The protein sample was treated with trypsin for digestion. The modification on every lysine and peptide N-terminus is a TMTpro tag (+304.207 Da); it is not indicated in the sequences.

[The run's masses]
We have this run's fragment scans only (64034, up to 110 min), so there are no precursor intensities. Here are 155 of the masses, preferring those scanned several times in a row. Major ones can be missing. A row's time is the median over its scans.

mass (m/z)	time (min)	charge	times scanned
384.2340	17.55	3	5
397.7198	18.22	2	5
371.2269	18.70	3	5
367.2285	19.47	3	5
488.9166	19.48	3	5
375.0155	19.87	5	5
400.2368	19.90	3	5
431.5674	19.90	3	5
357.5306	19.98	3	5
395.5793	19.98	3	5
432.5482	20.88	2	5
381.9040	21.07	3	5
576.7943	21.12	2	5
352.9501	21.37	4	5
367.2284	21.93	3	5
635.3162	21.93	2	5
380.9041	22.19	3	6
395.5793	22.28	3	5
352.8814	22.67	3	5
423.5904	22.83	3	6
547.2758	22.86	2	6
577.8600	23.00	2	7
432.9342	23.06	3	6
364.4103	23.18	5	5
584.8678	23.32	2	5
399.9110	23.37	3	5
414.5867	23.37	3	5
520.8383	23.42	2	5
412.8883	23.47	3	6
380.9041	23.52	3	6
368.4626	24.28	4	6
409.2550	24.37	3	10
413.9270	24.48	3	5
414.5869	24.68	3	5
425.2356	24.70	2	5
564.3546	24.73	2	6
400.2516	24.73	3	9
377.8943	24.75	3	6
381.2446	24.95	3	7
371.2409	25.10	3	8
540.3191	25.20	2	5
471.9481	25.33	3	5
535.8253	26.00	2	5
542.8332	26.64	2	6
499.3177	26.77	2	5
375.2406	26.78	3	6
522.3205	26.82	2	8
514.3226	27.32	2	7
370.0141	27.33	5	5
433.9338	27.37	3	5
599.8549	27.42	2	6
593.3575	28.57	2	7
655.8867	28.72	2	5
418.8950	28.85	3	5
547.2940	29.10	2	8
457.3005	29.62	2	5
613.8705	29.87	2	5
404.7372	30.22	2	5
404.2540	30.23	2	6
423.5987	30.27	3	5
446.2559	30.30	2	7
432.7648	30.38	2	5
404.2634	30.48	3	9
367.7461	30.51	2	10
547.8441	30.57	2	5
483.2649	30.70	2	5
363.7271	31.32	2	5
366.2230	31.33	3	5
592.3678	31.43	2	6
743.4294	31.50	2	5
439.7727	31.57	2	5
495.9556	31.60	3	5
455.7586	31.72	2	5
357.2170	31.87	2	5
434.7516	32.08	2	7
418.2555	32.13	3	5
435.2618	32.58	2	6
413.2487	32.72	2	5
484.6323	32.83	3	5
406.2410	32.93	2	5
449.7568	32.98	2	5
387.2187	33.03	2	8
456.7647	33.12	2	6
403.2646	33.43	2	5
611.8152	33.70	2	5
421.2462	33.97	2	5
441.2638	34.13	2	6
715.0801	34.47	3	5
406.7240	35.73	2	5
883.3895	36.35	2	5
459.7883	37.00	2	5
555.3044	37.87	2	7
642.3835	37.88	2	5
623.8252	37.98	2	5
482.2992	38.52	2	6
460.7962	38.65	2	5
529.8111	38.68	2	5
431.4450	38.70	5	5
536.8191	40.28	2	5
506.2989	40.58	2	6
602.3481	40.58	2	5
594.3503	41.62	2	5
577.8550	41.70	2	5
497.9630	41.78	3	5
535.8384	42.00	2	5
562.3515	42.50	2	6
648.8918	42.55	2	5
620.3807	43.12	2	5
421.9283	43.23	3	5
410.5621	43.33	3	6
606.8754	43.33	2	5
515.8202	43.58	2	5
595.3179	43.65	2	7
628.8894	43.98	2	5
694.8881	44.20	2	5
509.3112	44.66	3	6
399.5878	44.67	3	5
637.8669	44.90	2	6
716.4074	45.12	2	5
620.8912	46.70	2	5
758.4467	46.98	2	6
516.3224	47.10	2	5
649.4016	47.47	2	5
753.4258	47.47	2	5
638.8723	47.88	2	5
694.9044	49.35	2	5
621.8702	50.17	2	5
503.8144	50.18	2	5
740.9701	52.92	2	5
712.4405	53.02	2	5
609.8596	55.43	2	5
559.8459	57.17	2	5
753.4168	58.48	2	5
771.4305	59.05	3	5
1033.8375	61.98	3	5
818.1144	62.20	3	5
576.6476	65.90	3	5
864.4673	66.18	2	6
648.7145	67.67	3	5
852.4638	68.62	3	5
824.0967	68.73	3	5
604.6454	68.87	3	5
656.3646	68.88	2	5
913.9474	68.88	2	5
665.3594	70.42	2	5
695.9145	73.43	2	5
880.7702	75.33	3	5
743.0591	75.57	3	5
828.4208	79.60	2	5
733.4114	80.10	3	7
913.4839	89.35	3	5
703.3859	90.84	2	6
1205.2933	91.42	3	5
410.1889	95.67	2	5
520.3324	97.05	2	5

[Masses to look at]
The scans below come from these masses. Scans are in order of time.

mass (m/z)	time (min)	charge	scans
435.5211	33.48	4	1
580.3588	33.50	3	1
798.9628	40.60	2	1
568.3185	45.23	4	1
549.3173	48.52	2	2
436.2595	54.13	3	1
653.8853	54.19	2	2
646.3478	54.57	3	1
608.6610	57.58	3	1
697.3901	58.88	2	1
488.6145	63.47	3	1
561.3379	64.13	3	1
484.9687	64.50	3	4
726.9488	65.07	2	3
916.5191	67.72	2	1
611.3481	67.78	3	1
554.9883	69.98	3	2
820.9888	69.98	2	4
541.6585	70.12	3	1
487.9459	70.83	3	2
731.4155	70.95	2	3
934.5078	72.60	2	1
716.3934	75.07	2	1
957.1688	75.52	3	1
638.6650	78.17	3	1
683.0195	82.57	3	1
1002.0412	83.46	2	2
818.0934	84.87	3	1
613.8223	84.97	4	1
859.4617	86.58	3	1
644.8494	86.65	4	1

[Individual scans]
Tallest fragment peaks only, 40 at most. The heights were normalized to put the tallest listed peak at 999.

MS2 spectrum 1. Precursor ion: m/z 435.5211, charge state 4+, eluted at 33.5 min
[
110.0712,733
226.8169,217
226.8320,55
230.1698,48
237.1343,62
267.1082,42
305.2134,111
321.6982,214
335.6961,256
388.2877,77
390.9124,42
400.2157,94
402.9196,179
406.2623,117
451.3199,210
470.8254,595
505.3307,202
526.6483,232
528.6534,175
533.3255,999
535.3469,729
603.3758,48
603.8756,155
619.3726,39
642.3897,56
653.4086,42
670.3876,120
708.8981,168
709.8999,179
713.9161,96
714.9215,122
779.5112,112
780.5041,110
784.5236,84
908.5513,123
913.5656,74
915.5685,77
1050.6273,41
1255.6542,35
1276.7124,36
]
Sequences that fit:
- EVHEGKK | 98%
Labelled peaks: 451.3199 y1+, 470.8254 y3++, 535.3469 y4++, 603.8756 y5++, 402.9196 y5+++, 653.4086 y6++, 533.3255 b2+, 670.3876 b3+, 335.6961 b3++, 400.2157 b4++, 406.2623 a1+, 505.3307 a2+, 642.3897 a3+, 237.1343 internal VH, 267.1082 internal HE, 619.3726 internal EGK, 110.0712 immonium H, 305.2134 tag ion

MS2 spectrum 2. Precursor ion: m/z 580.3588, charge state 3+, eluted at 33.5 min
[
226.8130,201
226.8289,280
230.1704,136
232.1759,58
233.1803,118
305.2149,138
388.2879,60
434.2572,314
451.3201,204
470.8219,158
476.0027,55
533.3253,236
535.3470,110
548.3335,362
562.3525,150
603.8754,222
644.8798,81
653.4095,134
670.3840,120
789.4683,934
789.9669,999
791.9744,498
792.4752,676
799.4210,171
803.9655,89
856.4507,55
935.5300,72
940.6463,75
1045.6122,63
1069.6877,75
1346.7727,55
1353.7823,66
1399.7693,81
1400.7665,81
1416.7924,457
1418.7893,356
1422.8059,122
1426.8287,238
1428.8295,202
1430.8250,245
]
Same neutral mass as scan 1, in a different charge state and at about the same time. Shared peaks include scan 1's b2+, b3+, y1+, y3++, y4++, y5++ and y6++.
Sequences that fit:
- EVHEGKK | 99%
Labelled peaks: 451.3201 y1+, 940.6463 y3+, 470.8219 y3++, 1069.6877 y4+, 535.3470 y4++, 603.8754 y5++, 653.4095 y6++, 434.2572 b1+, 533.3253 b2+, 670.3840 b3+, 799.4210 b4+, 856.4507 b5+, 644.8798 b6++, 305.2149 tag ion

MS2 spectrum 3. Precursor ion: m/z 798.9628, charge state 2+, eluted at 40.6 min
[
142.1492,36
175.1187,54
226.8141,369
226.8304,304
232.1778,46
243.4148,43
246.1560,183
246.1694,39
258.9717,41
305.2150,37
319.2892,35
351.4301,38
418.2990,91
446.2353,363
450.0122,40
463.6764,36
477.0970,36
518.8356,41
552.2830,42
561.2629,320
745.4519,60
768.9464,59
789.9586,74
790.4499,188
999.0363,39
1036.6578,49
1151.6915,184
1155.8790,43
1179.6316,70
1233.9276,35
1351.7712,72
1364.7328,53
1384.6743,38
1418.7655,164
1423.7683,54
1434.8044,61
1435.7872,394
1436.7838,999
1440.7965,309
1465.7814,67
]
Sequences that fit:
- LAKDDAEAR | 99%
Labelled peaks: 175.1187 y1+, 246.1560 y2+, 446.2353 y4+, 561.2629 y5+, 1179.6316 y8+, 418.2990 b1+, 1036.6578 b4+, 518.8356 b4++, 1151.6915 b5+, 1351.7712 b7+, 789.9586 precursor-H2O++, 790.4499 precursor-NH3++, 305.2150 tag ion

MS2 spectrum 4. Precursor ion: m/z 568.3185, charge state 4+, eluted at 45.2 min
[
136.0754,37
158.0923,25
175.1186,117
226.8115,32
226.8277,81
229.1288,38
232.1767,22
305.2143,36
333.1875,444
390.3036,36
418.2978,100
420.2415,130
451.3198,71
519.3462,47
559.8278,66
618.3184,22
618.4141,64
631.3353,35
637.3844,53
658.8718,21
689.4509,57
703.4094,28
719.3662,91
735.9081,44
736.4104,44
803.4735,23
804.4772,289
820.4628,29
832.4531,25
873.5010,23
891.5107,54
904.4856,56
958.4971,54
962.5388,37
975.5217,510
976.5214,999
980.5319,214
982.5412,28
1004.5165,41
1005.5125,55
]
Sequences that fit:
- DPNPHVRPVPGYGEK | 90%
Labelled peaks: 451.3198 y1+, 637.3844 y3+, 703.4094 y10++, 820.4628 y12++, 420.2415 b1+, 631.3353 b3+, 658.8718 b9++, 735.9081 b11++, 136.0754 immonium Y, 305.2143 tag ion, 736.4104 b11++ 13C
Another precursor seems to contribute: LTVADSAR [z=2] - 175.1186 y1+, 333.1875 y3+, 519.3462 b2+, 618.3184 y6+, 618.4141 b3+, 689.4509 b4+, 719.3662 y7+, 804.4772 b5+, 891.5107 b6+

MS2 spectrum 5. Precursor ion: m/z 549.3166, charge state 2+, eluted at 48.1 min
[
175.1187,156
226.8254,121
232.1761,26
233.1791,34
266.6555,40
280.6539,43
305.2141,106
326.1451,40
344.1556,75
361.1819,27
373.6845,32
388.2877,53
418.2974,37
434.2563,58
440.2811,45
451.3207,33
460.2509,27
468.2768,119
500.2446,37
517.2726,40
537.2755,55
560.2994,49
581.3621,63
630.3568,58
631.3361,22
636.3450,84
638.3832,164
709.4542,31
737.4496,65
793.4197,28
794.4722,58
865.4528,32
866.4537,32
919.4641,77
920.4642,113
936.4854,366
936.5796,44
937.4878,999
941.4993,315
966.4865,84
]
Sequences that fit:
- YIGVGER | 99%
Labelled peaks: 175.1187 y1+, 361.1819 y3+, 460.2509 y4+, 517.2726 y5+, 630.3568 y6+, 468.2768 b1+, 581.3621 b2+, 638.3832 b3+, 737.4496 b4+, 794.4722 b5+, 344.1556 y3-NH3+, 500.2446 y5-NH3+, 440.2811 a1+, 709.4542 a4+, 305.2141 tag ion

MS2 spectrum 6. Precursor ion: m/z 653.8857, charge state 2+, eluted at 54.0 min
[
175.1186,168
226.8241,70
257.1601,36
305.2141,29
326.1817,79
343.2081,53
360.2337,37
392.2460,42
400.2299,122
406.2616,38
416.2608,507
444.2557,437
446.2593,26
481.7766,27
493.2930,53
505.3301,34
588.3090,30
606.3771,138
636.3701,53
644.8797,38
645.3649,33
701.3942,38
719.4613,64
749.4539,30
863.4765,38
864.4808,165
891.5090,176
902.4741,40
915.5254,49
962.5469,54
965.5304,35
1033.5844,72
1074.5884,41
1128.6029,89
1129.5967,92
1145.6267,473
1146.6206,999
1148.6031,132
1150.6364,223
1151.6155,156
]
Sequences that fit:
- STIIGDAAVR | 99%
Labelled peaks: 175.1186 y1+, 416.2608 y4+, 588.3090 y6+, 701.3942 y7+, 915.5254 y9+, 392.2460 b1+, 493.2930 b2+, 606.3771 b3+, 719.4613 b4+, 891.5090 b6+, 962.5469 b7+, 1033.5844 b8+, 257.1601 y2-NH3+, 644.8797 precursor-H2O++, 305.2141 tag ion
Another precursor seems to contribute: TVMLDTPAR [z=2] - 343.2081 y3+, 444.2557 y4+, 505.3301 b2+, 636.3701 b3+, 749.4539 b4+, 864.4808 b5+, 902.4741 y8+, 965.5304 b6+

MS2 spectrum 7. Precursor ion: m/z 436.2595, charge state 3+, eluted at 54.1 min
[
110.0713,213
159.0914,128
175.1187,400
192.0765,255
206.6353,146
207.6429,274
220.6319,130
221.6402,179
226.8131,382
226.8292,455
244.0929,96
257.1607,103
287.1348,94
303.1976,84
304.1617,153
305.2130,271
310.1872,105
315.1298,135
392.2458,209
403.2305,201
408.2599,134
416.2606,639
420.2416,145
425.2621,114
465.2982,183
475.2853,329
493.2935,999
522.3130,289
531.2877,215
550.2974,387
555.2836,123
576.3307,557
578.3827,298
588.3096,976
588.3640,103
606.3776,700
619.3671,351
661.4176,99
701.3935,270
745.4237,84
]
The same neutral mass as scan 6, at another charge and at about the same time. Shared peaks include that scan's b1+, b2+, b3+, y1+, y4+, y6+ and y7+.
Sequences that fit:
- STIIGDAAVR | 99%
Labelled peaks: 175.1187 y1+, 416.2606 y4+, 531.2877 y5+, 588.3096 y6+, 701.3935 y7+, 392.2458 b1+, 493.2935 b2+, 606.3776 b3+, 257.1607 y2-NH3+, 475.2853 b2-H2O+, 588.3640 b3-H2O+, 465.2982 a2+, 578.3827 a3+, 244.0929 internal GDA, 315.1298 internal GDAA, 305.2130 tag ion
Another precursor seems to contribute: DVGIPPHLR [z=3] - 425.2621 y3+, 522.3130 y4+, 576.3307 b3+, 619.3671 y5+

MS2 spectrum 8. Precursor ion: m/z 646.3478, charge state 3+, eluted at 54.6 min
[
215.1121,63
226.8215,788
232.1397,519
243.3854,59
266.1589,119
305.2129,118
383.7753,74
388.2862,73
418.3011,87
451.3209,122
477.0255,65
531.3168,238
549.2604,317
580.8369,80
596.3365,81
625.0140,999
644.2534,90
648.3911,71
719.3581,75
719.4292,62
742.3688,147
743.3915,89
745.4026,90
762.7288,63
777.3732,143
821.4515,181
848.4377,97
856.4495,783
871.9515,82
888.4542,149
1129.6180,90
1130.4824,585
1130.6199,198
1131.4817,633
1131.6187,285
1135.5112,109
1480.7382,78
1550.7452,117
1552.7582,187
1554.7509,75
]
Sequences that fit:
- M[Oxidation]KFELDTTDGR | 99%
Labelled peaks: 232.1397 y2+, 549.2604 y5+, 777.3732 y7+, 743.3915 y10++, 580.8369 b4++, 745.4026 b7++, 215.1121 y2-NH3+, 625.0140 precursor-CH4SO+++, 305.2129 tag ion

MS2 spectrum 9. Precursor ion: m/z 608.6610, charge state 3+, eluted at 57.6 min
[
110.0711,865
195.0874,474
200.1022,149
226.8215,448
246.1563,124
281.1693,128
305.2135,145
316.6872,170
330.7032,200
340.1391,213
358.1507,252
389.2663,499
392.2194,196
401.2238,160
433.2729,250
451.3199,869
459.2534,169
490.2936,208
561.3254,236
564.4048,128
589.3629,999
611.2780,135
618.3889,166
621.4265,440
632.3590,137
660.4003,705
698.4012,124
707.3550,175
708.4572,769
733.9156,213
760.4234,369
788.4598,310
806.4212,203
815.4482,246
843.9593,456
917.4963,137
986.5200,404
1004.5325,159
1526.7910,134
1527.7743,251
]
Sequences that fit: unknown

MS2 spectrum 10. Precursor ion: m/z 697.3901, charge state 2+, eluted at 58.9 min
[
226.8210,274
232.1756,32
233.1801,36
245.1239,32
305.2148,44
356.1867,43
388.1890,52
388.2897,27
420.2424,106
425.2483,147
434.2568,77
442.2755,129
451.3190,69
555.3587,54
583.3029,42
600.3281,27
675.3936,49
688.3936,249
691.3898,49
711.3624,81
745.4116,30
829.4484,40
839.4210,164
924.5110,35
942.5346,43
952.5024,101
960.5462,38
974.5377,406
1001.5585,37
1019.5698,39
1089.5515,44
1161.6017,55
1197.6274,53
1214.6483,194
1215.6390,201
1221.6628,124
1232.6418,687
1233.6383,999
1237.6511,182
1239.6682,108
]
Sequences that fit:
- DYQQLPGLR | 99%
Labelled peaks: 442.2755 y4+, 555.3587 y5+, 974.5377 y8+, 420.2424 b1+, 583.3029 b2+, 711.3624 b3+, 839.4210 b4+, 952.5024 b5+, 425.2483 y4-NH3+, 1089.5515 b7-NH3+, 924.5110 a5+, 305.2148 tag ion

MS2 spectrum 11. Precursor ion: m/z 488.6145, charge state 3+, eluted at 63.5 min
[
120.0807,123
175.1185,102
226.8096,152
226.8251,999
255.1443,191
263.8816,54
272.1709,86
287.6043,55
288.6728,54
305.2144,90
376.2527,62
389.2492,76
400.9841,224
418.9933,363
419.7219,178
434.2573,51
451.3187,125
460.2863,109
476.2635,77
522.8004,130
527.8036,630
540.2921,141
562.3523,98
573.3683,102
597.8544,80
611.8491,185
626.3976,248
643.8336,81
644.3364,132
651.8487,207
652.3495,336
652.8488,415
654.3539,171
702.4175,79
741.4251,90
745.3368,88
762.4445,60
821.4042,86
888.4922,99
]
Sequences that fit:
- DRFDLQLPR | 99%
Labelled peaks: 175.1185 y1+, 272.1709 y2+, 626.3976 y5+, 741.4251 y6+, 888.4922 y7+, 522.8004 y8++, 288.6728 b2++, 419.7219 b4++, 476.2635 b5++, 540.2921 b6++, 255.1443 y2-NH3+, 821.4042 b4-NH3+, 120.0807 immonium F, 305.2144 tag ion

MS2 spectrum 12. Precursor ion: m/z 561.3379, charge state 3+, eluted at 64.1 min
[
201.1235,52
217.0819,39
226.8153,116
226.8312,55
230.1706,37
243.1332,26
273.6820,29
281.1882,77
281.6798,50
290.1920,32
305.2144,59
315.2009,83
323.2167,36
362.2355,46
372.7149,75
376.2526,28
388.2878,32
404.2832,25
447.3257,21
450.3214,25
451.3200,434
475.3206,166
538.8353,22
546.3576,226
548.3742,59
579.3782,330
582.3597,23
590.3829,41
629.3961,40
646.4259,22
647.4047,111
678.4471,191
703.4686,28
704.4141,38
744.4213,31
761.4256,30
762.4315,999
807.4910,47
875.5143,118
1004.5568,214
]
Sequences that fit:
- GLATDIEVQK | 99%
Labelled peaks: 451.3200 y1+, 579.3782 y2+, 290.1920 y2++, 678.4471 y3+, 807.4910 y4+, 362.2355 b1+, 475.3206 b2+, 546.3576 b3+, 647.4047 b4+, 762.4315 b5+, 875.5143 b6+, 1004.5568 b7+, 281.6798 y2-NH3++, 629.3961 b4-H2O+, 744.4213 b5-H2O+, 447.3257 a2+, 217.0819 internal TD, 243.1332 internal IE, 305.2144 tag ion

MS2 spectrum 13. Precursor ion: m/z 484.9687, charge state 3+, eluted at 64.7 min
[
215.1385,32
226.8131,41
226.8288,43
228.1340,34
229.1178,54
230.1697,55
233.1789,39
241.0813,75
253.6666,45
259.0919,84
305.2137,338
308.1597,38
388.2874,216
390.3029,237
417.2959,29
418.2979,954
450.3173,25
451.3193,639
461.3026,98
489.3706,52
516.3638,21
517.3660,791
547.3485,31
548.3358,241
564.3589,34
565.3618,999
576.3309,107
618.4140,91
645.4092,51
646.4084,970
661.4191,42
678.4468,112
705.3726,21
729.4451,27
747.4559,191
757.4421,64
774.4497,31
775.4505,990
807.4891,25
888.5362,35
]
Sequences that fit:
- IVEELNK | 99%
Labelled peaks: 451.3193 y1+, 565.3618 y2+, 678.4468 y3+, 807.4891 y4+, 418.2979 b1+, 517.3660 b2+, 646.4084 b3+, 775.4505 b4+, 888.5362 b5+, 547.3485 y2-H2O+, 548.3358 y2-NH3+, 661.4191 y3-NH3+, 757.4421 b4-H2O+, 390.3029 a1+, 489.3706 a2+, 618.4140 a3+, 747.4559 a4+, 228.1340 internal LN, 229.1178 internal VE, 241.0813 internal EE-H2O, 259.0919 internal EE, 305.2137 tag ion

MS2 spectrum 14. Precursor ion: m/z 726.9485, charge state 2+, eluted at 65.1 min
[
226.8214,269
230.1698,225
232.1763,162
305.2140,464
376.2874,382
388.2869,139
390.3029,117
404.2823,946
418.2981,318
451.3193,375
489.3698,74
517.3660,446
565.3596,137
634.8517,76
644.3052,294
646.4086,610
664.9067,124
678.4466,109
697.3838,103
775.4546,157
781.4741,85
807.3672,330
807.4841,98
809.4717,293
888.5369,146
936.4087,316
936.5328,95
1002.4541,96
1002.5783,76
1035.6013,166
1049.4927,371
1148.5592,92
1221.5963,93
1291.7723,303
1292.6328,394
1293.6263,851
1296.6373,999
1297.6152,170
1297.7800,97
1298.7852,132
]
The same neutral mass as scan 13, in a different charge state and at about the same time. Shared peaks include that scan's b2+, b3+, b4+, b5+, y1+, y2+, y3+ and y4+.
Sequences that fit:
- IVEELNK | 99%
Labelled peaks: 451.3193 y1+, 565.3596 y2+, 678.4466 y3+, 807.4841 y4+, 936.5328 y5+, 1035.6013 y6+, 418.2981 b1+, 517.3660 b2+, 646.4086 b3+, 775.4546 b4+, 888.5369 b5+, 1002.5783 b6+, 390.3029 a1+, 489.3698 a2+, 305.2140 tag ion

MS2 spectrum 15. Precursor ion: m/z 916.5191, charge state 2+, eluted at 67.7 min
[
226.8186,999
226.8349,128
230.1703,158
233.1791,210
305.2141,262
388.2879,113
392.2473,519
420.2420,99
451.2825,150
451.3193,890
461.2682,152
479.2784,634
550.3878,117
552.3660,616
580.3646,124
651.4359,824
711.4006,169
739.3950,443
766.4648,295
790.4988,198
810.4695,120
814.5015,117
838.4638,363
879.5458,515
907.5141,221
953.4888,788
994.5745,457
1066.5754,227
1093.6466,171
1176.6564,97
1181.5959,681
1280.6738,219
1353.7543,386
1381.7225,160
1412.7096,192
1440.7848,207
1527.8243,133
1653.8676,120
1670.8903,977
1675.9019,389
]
Sequences that fit:
- SSPYVDLDVTK | 99%
Labelled peaks: 451.3193 y1+, 552.3660 y2+, 651.4359 y3+, 766.4648 y4+, 879.5458 y5+, 994.5745 y6+, 1093.6466 y7+, 1353.7543 y9+, 1440.7848 y10+, 392.2473 b1+, 479.2784 b2+, 739.3950 b4+, 838.4638 b5+, 953.4888 b6+, 1066.5754 b7+, 1181.5959 b8+, 1280.6738 b9+, 1381.7225 b10+, 461.2682 b2-H2O+, 451.2825 a2+, 711.4006 a4+, 810.4695 a5+, 907.5141 precursor-H2O++, 305.2141 tag ion

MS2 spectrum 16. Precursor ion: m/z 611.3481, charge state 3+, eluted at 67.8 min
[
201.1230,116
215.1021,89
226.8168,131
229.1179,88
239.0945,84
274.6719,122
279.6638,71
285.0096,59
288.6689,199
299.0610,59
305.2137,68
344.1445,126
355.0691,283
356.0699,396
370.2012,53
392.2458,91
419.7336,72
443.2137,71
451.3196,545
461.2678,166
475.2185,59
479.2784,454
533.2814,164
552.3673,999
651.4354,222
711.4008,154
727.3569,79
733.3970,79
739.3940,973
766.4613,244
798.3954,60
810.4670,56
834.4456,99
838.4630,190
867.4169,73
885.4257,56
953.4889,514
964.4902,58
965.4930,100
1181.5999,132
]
The same neutral mass as scan 15, in a different charge state and at about the same time. Recurring here: scan 15's b4+, b5+, b6+, b8+, y1+, y2+, y3+ and y4+.
Sequences that fit:
- SSPYVDLDVTK | 99%
Labelled peaks: 451.3196 y1+, 552.3673 y2+, 651.4354 y3+, 766.4613 y4+, 392.2458 b1+, 479.2784 b2+, 739.3940 b4+, 838.4630 b5+, 953.4889 b6+, 1181.5999 b8+, 461.2678 b2-H2O+, 711.4008 a4+, 810.4670 a5+, 201.1230 internal VT, 215.1021 internal VD, 229.1179 internal DL, 344.1445 internal DLD, 443.2137 internal VDLD, 475.2185 internal PYVD, 305.2137 tag ion

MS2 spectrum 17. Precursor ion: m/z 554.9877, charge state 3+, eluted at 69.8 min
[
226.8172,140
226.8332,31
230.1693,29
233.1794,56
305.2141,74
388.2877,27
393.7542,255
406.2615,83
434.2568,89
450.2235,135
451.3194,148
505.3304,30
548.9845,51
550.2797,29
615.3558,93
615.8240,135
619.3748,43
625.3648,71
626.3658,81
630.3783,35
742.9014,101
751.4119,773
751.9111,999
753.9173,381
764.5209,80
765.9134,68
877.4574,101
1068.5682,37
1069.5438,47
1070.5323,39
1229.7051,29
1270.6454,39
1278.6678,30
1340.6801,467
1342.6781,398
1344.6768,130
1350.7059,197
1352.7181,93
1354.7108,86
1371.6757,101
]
Sequences that fit: no confident match

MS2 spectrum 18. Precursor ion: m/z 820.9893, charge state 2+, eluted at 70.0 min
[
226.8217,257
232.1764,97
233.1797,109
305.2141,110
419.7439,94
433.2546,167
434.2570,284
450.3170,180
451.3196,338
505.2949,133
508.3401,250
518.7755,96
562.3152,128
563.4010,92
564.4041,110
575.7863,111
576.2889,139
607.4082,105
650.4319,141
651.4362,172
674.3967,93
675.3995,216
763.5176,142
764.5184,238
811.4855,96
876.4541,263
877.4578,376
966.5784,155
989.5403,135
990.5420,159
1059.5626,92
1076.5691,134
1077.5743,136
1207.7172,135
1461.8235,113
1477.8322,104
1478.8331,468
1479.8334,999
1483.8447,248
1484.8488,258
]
Sequences that fit:
- EAGLSDLSLK | 99%
Labelled peaks: 451.3196 y1+, 564.4041 y2+, 651.4362 y3+, 764.5184 y4+, 966.5784 y6+, 1207.7172 y9+, 434.2570 b1+, 505.2949 b2+, 562.3152 b3+, 675.3995 b4+, 877.4578 b6+, 990.5420 b7+, 1077.5743 b8+, 1059.5626 b8-H2O+, 305.2141 tag ion

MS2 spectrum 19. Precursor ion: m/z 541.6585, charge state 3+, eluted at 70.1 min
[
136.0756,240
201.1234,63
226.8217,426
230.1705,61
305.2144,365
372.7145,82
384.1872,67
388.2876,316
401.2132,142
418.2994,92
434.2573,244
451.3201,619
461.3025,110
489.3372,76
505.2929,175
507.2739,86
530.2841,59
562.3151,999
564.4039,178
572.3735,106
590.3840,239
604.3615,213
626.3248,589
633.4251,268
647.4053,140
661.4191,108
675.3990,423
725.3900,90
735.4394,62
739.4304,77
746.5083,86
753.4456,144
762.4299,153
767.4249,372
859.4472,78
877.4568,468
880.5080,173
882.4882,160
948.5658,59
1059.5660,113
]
Relative to scan 18, the neutral mass is about 18.01 Da lighter. The peaks in common include that scan's b1+, b2+, b3+, b4+, b6+, y1+ and y2+. Shifted by that mass: scan 18's b8+ to 1059.5660, y3+ to 633.4251, y4+ to 746.5083, y6+ to 948.5658.
Sequences that fit:
- EAGLSDLS[Dehydrated]LK | 90%
Labelled peaks: 451.3201 y1+, 564.4039 y2+, 633.4251 y3+, 746.5083 y4+, 948.5658 y6+, 434.2573 b1+, 505.2929 b2+, 562.3151 b3+, 675.3990 b4+, 762.4299 b5+, 877.4568 b6+, 1059.5660 b8+, 859.4472 b6-H2O+, 647.4053 a4+, 201.1234 internal LS, 305.2144 tag ion

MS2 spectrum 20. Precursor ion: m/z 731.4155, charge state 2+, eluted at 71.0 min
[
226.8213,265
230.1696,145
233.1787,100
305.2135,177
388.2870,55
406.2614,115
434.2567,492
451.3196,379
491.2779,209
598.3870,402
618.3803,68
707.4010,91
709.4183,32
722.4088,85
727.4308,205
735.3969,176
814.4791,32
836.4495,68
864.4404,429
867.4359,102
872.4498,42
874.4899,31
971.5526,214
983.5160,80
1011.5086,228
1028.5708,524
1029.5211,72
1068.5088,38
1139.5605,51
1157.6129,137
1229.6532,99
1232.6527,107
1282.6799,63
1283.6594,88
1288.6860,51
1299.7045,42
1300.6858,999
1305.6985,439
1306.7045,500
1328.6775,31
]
Sequences that fit:
- EGPFEFK | 99%
Labelled peaks: 451.3196 y1+, 598.3870 y2+, 727.4308 y3+, 874.4899 y4+, 971.5526 y5+, 1028.5708 y6+, 434.2567 b1+, 491.2779 b2+, 735.3969 b4+, 864.4404 b5+, 1011.5086 b6+, 709.4183 y3-H2O+, 406.2614 a1+, 707.4010 a4+, 836.4495 a5+, 983.5160 a6+, 722.4088 precursor-H2O++, 305.2135 tag ion

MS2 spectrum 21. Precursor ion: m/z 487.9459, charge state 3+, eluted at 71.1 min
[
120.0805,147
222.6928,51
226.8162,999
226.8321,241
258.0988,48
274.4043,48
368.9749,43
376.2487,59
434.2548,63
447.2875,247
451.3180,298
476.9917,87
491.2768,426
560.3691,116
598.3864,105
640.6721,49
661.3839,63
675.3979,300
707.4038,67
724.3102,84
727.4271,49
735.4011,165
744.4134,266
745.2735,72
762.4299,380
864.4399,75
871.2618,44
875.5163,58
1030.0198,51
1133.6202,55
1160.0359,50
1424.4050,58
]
Same neutral mass as scan 20, in a different charge state and at about the same time. The peaks in common include scan 20's b1+, b2+, b4+, b5+, y1+, y2+ and y3+.
Sequences that fit:
- EGPFEFK | 98%
Labelled peaks: 451.3180 y1+, 598.3864 y2+, 727.4271 y3+, 434.2548 b1+, 491.2768 b2+, 735.4011 b4+, 864.4399 b5+, 707.4038 a4+, 120.0805 immonium F

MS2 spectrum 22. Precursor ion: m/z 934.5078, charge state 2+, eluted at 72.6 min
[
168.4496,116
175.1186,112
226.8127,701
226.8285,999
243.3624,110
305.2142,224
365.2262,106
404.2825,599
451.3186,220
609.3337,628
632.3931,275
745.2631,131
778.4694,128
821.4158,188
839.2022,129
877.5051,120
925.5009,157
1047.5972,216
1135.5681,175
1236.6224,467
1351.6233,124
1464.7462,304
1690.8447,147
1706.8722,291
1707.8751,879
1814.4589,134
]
Sequences that fit:
- VLDTGSGIPDYALSR | 99%
Labelled peaks: 175.1186 y1+, 609.3337 y5+, 821.4158 y7+, 1135.5681 y11+, 1236.6224 y12+, 1464.7462 y14+, 404.2825 b1+, 632.3931 b3+, 877.5051 b6+, 1047.5972 b8+, 925.5009 precursor-H2O++, 305.2142 tag ion

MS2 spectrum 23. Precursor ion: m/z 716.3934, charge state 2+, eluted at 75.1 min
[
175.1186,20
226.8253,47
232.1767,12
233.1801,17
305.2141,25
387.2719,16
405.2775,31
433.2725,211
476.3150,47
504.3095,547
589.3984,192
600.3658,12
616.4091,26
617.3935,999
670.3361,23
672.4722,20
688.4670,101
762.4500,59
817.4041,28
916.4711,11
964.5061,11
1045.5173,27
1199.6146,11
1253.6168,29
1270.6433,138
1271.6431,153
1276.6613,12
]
Sequences that fit:
- YSDFVEIVR | 90%
Labelled peaks: 175.1186 y1+, 387.2719 y3+, 762.4500 y6+, 964.5061 y8+, 670.3361 b3+, 817.4041 b4+, 916.4711 b5+, 1045.5173 b6+, 305.2141 tag ion

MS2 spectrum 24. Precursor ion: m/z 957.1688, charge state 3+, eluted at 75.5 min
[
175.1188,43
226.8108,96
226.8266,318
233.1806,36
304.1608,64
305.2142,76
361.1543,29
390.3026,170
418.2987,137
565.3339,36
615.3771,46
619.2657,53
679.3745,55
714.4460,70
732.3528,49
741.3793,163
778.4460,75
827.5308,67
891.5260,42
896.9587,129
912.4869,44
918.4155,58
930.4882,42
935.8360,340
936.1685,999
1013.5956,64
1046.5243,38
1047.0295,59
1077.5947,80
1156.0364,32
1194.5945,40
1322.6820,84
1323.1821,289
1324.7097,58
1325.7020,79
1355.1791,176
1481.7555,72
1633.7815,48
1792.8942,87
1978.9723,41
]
Sequences that fit:
- IM[Oxidation]NVLGEPVDMKGEIGEEER | 99%
Labelled peaks: 175.1188 y1+, 304.1608 y2+, 619.2657 y5+, 732.3528 y6+, 918.4155 y8+, 1481.7555 y10+, 741.3793 y10++, 1792.8942 y13+, 896.9587 y13++, 1978.9723 y15+, 1046.5243 y16++, 418.2987 b1+, 565.3339 b2+, 679.3745 b3+, 778.4460 b4+, 891.5260 b5+, 1077.5947 b7+, 615.3771 b3-CH4SO+, 714.4460 b4-CH4SO+, 827.5308 b5-CH4SO+, 1013.5956 b7-CH4SO+, 390.3026 a1+, 935.8360 precursor-CH4SO+++, 361.1543 internal M[Oxidation]NV, 305.2142 tag ion, 936.1685 precursor-CH4SO+++ 13C, 1047.0295 y16++ 13C

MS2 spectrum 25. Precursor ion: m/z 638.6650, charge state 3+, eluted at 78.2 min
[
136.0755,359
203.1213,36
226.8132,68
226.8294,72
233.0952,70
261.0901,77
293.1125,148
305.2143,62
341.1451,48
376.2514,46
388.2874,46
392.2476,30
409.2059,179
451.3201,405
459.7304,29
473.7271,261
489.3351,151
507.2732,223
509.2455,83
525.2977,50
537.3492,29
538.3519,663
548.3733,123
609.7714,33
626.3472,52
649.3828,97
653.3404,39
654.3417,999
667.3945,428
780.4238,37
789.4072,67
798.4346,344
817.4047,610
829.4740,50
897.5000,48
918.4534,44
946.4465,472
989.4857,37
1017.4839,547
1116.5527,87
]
Sequences that fit:
- SDFYEAVMESK | 99%
Labelled peaks: 451.3201 y1+, 538.3519 y2+, 667.3945 y3+, 798.4346 y4+, 897.5000 y5+, 392.2476 b1+, 507.2732 b2+, 654.3417 b3+, 817.4047 b4+, 946.4465 b5+, 1017.4839 b6+, 1116.5527 b7+, 649.3828 y3-H2O+, 780.4238 y4-H2O+, 626.3472 a3+, 789.4072 a4+, 918.4534 a5+, 989.4857 a6+, 233.0952 internal ME-CO, 261.0901 internal ME, 293.1125 internal YE, 136.0755 immonium Y, 305.2143 tag ion

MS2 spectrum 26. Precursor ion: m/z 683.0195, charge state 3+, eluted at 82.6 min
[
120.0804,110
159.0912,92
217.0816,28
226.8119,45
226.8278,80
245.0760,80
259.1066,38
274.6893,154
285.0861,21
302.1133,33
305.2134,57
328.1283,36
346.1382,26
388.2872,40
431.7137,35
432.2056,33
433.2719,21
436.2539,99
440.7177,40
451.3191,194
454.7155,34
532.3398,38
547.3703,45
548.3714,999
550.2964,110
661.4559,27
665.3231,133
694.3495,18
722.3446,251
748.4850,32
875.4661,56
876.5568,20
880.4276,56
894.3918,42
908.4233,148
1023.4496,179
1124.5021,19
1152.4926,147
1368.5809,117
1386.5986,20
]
Sequences that fit:
- MNN[Deamidated]GWDEFSIPK | 99%
Labelled peaks: 451.3191 y1+, 548.3714 y2+, 274.6893 y2++, 661.4559 y3+, 748.4850 y4+, 436.2539 b1+, 550.2964 b2+, 665.3231 b3+, 722.3446 b4+, 908.4233 b5+, 1023.4496 b6+, 1152.4926 b7+, 1386.5986 b9+, 1368.5809 b9-H2O+, 694.3495 a4+, 880.4276 a5+, 1124.5021 a7+, 217.0816 internal DE-CO, 245.0760 internal DE, 302.1133 internal WD, 120.0804 immonium F, 159.0912 immonium W, 305.2134 tag ion

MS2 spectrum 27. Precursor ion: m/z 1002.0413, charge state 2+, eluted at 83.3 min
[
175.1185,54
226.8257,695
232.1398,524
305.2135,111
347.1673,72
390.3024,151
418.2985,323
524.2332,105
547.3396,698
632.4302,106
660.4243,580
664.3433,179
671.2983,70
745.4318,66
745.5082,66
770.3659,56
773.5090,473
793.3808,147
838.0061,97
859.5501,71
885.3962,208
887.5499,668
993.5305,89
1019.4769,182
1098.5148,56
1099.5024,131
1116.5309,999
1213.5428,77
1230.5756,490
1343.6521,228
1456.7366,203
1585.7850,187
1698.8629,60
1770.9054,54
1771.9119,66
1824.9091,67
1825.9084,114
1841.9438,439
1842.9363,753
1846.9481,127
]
Sequences that fit:
- LELINPPEEAFVDGR | 99%
Labelled peaks: 175.1185 y1+, 232.1398 y2+, 347.1673 y3+, 664.3433 y6+, 793.3808 y7+, 1019.4769 y9+, 1116.5309 y10+, 1230.5756 y11+, 1343.6521 y12+, 1456.7366 y13+, 1585.7850 y14+, 418.2985 b1+, 547.3396 b2+, 660.4243 b3+, 773.5090 b4+, 887.5499 b5+, 1098.5148 y10-H2O+, 1099.5024 y10-NH3+, 1213.5428 y11-NH3+, 390.3024 a1+, 632.4302 a3+, 745.5082 a4+, 859.5501 a5+, 993.5305 precursor-NH3++, 524.2332 internal PPEEA, 671.2983 internal PPEEAF, 305.2135 tag ion

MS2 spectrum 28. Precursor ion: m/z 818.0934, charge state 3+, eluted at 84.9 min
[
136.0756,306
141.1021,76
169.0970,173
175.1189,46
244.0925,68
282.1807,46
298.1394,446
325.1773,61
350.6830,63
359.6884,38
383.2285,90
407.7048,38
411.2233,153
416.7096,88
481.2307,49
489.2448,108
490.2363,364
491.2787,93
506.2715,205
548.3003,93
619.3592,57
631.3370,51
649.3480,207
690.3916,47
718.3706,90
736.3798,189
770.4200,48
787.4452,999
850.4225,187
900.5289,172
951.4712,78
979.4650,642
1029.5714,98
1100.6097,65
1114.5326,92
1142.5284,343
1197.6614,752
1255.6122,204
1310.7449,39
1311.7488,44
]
Sequences that fit:
- GEGTSNEYLPAEIPALPSFR | 99%
Labelled peaks: 175.1189 y1+, 506.2715 y4+, 619.3592 y5+, 690.3916 y6+, 787.4452 y7+, 900.5289 y8+, 1029.5714 y9+, 1100.6097 y10+, 1197.6614 y11+, 1310.7449 y12+, 491.2787 b2+, 548.3003 b3+, 649.3480 b4+, 736.3798 b5+, 850.4225 b6+, 979.4650 b7+, 1142.5284 b8+, 1255.6122 b9+, 489.2448 y4-NH3+, 770.4200 y7-NH3+, 631.3370 b4-H2O+, 718.3706 b5-H2O+, 951.4712 a7+, 1114.5326 a8+, 141.1021 internal PA-CO, 169.0970 internal PA, 244.0925 internal NE, 282.1807 internal LPA, 298.1394 internal PAE, 411.2233 internal LPAE, 136.0756 immonium Y, 1311.7488 y12+ 13C

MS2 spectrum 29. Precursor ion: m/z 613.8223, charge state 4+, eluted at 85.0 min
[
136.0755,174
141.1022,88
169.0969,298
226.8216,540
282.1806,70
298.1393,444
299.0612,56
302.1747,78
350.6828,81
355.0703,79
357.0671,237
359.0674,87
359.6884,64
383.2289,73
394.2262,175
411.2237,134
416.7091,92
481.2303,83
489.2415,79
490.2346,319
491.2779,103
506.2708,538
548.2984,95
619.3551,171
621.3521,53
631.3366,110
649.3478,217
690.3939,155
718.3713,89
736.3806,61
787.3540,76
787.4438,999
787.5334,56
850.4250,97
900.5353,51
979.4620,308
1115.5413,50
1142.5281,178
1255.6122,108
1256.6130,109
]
The same neutral mass as scan 28, in a different charge state and at about the same time. The peaks in common include that scan's b7+, b8+, b9+, y4+, y5+, y6+, y7+ and y8+.
Sequences that fit:
- GEGTSNEYLPAEIPALPSFR | 99%
Labelled peaks: 506.2708 y4+, 619.3551 y5+, 690.3939 y6+, 787.4438 y7+, 394.2262 y7++, 900.5353 y8+, 491.2779 b2+, 548.2984 b3+, 649.3478 b4+, 736.3806 b5+, 850.4250 b6+, 979.4620 b7+, 1142.5281 b8+, 1255.6122 b9+, 489.2415 y4-NH3+, 631.3366 b4-H2O+, 718.3713 b5-H2O+, 621.3521 a4+, 141.1022 internal PA-CO, 169.0969 internal PA, 282.1806 internal LPA, 298.1393 internal PAE, 411.2237 internal LPAE, 136.0755 immonium Y, 1256.6130 b9+ 13C

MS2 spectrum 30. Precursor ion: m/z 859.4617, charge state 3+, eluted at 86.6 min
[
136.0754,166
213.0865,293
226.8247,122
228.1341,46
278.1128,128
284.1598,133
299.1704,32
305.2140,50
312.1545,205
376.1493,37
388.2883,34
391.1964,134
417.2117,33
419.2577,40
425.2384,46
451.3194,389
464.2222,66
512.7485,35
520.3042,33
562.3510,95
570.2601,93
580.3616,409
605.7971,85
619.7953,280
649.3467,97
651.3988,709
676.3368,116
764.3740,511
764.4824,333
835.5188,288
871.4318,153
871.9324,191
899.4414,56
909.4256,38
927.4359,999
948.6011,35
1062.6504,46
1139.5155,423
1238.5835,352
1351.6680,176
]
Sequences that fit:
- NTEDYPDVIYNLAIAEK | 99%
Labelled peaks: 451.3194 y1+, 580.3616 y2+, 651.3988 y3+, 764.4824 y4+, 835.5188 y5+, 948.6011 y6+, 1062.6504 y7+, 419.2577 b1+, 520.3042 b2+, 649.3467 b3+, 764.3740 b4+, 927.4359 b5+, 1139.5155 b7+, 1238.5835 b8+, 1351.6680 b9+, 562.3510 y2-H2O+, 909.4256 b5-H2O+, 899.4414 a5+, 213.0865 internal PD, 228.1341 internal NL, 278.1128 internal YN, 299.1704 internal NLA, 312.1545 internal PDV, 376.1493 internal DYP, 391.1964 internal IYN, 425.2384 internal PDVI, 136.0754 immonium Y, 305.2140 tag ion

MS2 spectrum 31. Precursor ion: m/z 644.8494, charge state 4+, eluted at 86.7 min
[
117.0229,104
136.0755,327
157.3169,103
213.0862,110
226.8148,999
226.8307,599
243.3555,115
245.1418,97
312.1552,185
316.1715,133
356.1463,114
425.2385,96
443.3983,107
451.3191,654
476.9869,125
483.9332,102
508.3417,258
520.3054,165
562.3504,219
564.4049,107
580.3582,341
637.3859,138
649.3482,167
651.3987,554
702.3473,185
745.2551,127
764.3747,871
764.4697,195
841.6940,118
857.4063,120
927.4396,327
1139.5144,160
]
The same neutral mass as scan 30, at another charge and at about the same time. Recurring here: that scan's b2+, b3+, b4+, b5+, b7+, y1+, y2+ and y3+.
Sequences that fit:
- NTEDYPDVIYNLAIAEK | 99%
Labelled peaks: 451.3191 y1+, 580.3582 y2+, 651.3987 y3+, 520.3054 b2+, 649.3482 b3+, 764.3747 b4+, 927.4396 b5+, 1139.5144 b7+, 562.3504 y2-H2O+, 213.0862 internal PD, 312.1552 internal PDV, 425.2385 internal PDVI, 702.3473 internal PDVIYN, 136.0755 immonium Y

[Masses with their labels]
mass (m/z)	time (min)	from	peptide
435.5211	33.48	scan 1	EVHEGKK
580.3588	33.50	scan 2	EVHEGKK
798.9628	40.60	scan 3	LAKDDAEAR
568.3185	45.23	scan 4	DPNPHVRPVPGYGEK
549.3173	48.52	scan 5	YIGVGER
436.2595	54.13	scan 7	STIIGDAAVR
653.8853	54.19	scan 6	STIIGDAAVR
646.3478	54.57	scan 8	M[Oxidation]KFELDTTDGR
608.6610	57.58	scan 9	unknown
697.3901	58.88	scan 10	DYQQLPGLR
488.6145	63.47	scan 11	DRFDLQLPR
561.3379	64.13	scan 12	GLATDIEVQK
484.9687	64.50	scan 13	IVEELNK
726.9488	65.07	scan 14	IVEELNK
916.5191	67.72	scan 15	SSPYVDLDVTK
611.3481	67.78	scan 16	SSPYVDLDVTK
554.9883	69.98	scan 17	unknown
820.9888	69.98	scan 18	EAGLSDLSLK
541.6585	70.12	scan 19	EAGLSDLS[Dehydrated]LK
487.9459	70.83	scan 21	EGPFEFK
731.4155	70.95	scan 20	EGPFEFK
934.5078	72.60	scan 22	VLDTGSGIPDYALSR
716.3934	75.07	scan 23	YSDFVEIVR
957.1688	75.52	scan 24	IM[Oxidation]NVLGEPVDMKGEIGEEER
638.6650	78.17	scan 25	SDFYEAVMESK
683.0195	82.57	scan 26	MNN[Deamidated]GWDEFSIPK
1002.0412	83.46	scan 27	LELINPPEEAFVDGR
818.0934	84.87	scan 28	GEGTSNEYLPAEIPALPSFR
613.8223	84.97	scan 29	GEGTSNEYLPAEIPALPSFR
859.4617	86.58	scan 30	NTEDYPDVIYNLAIAEK
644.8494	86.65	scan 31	NTEDYPDVIYNLAIAEK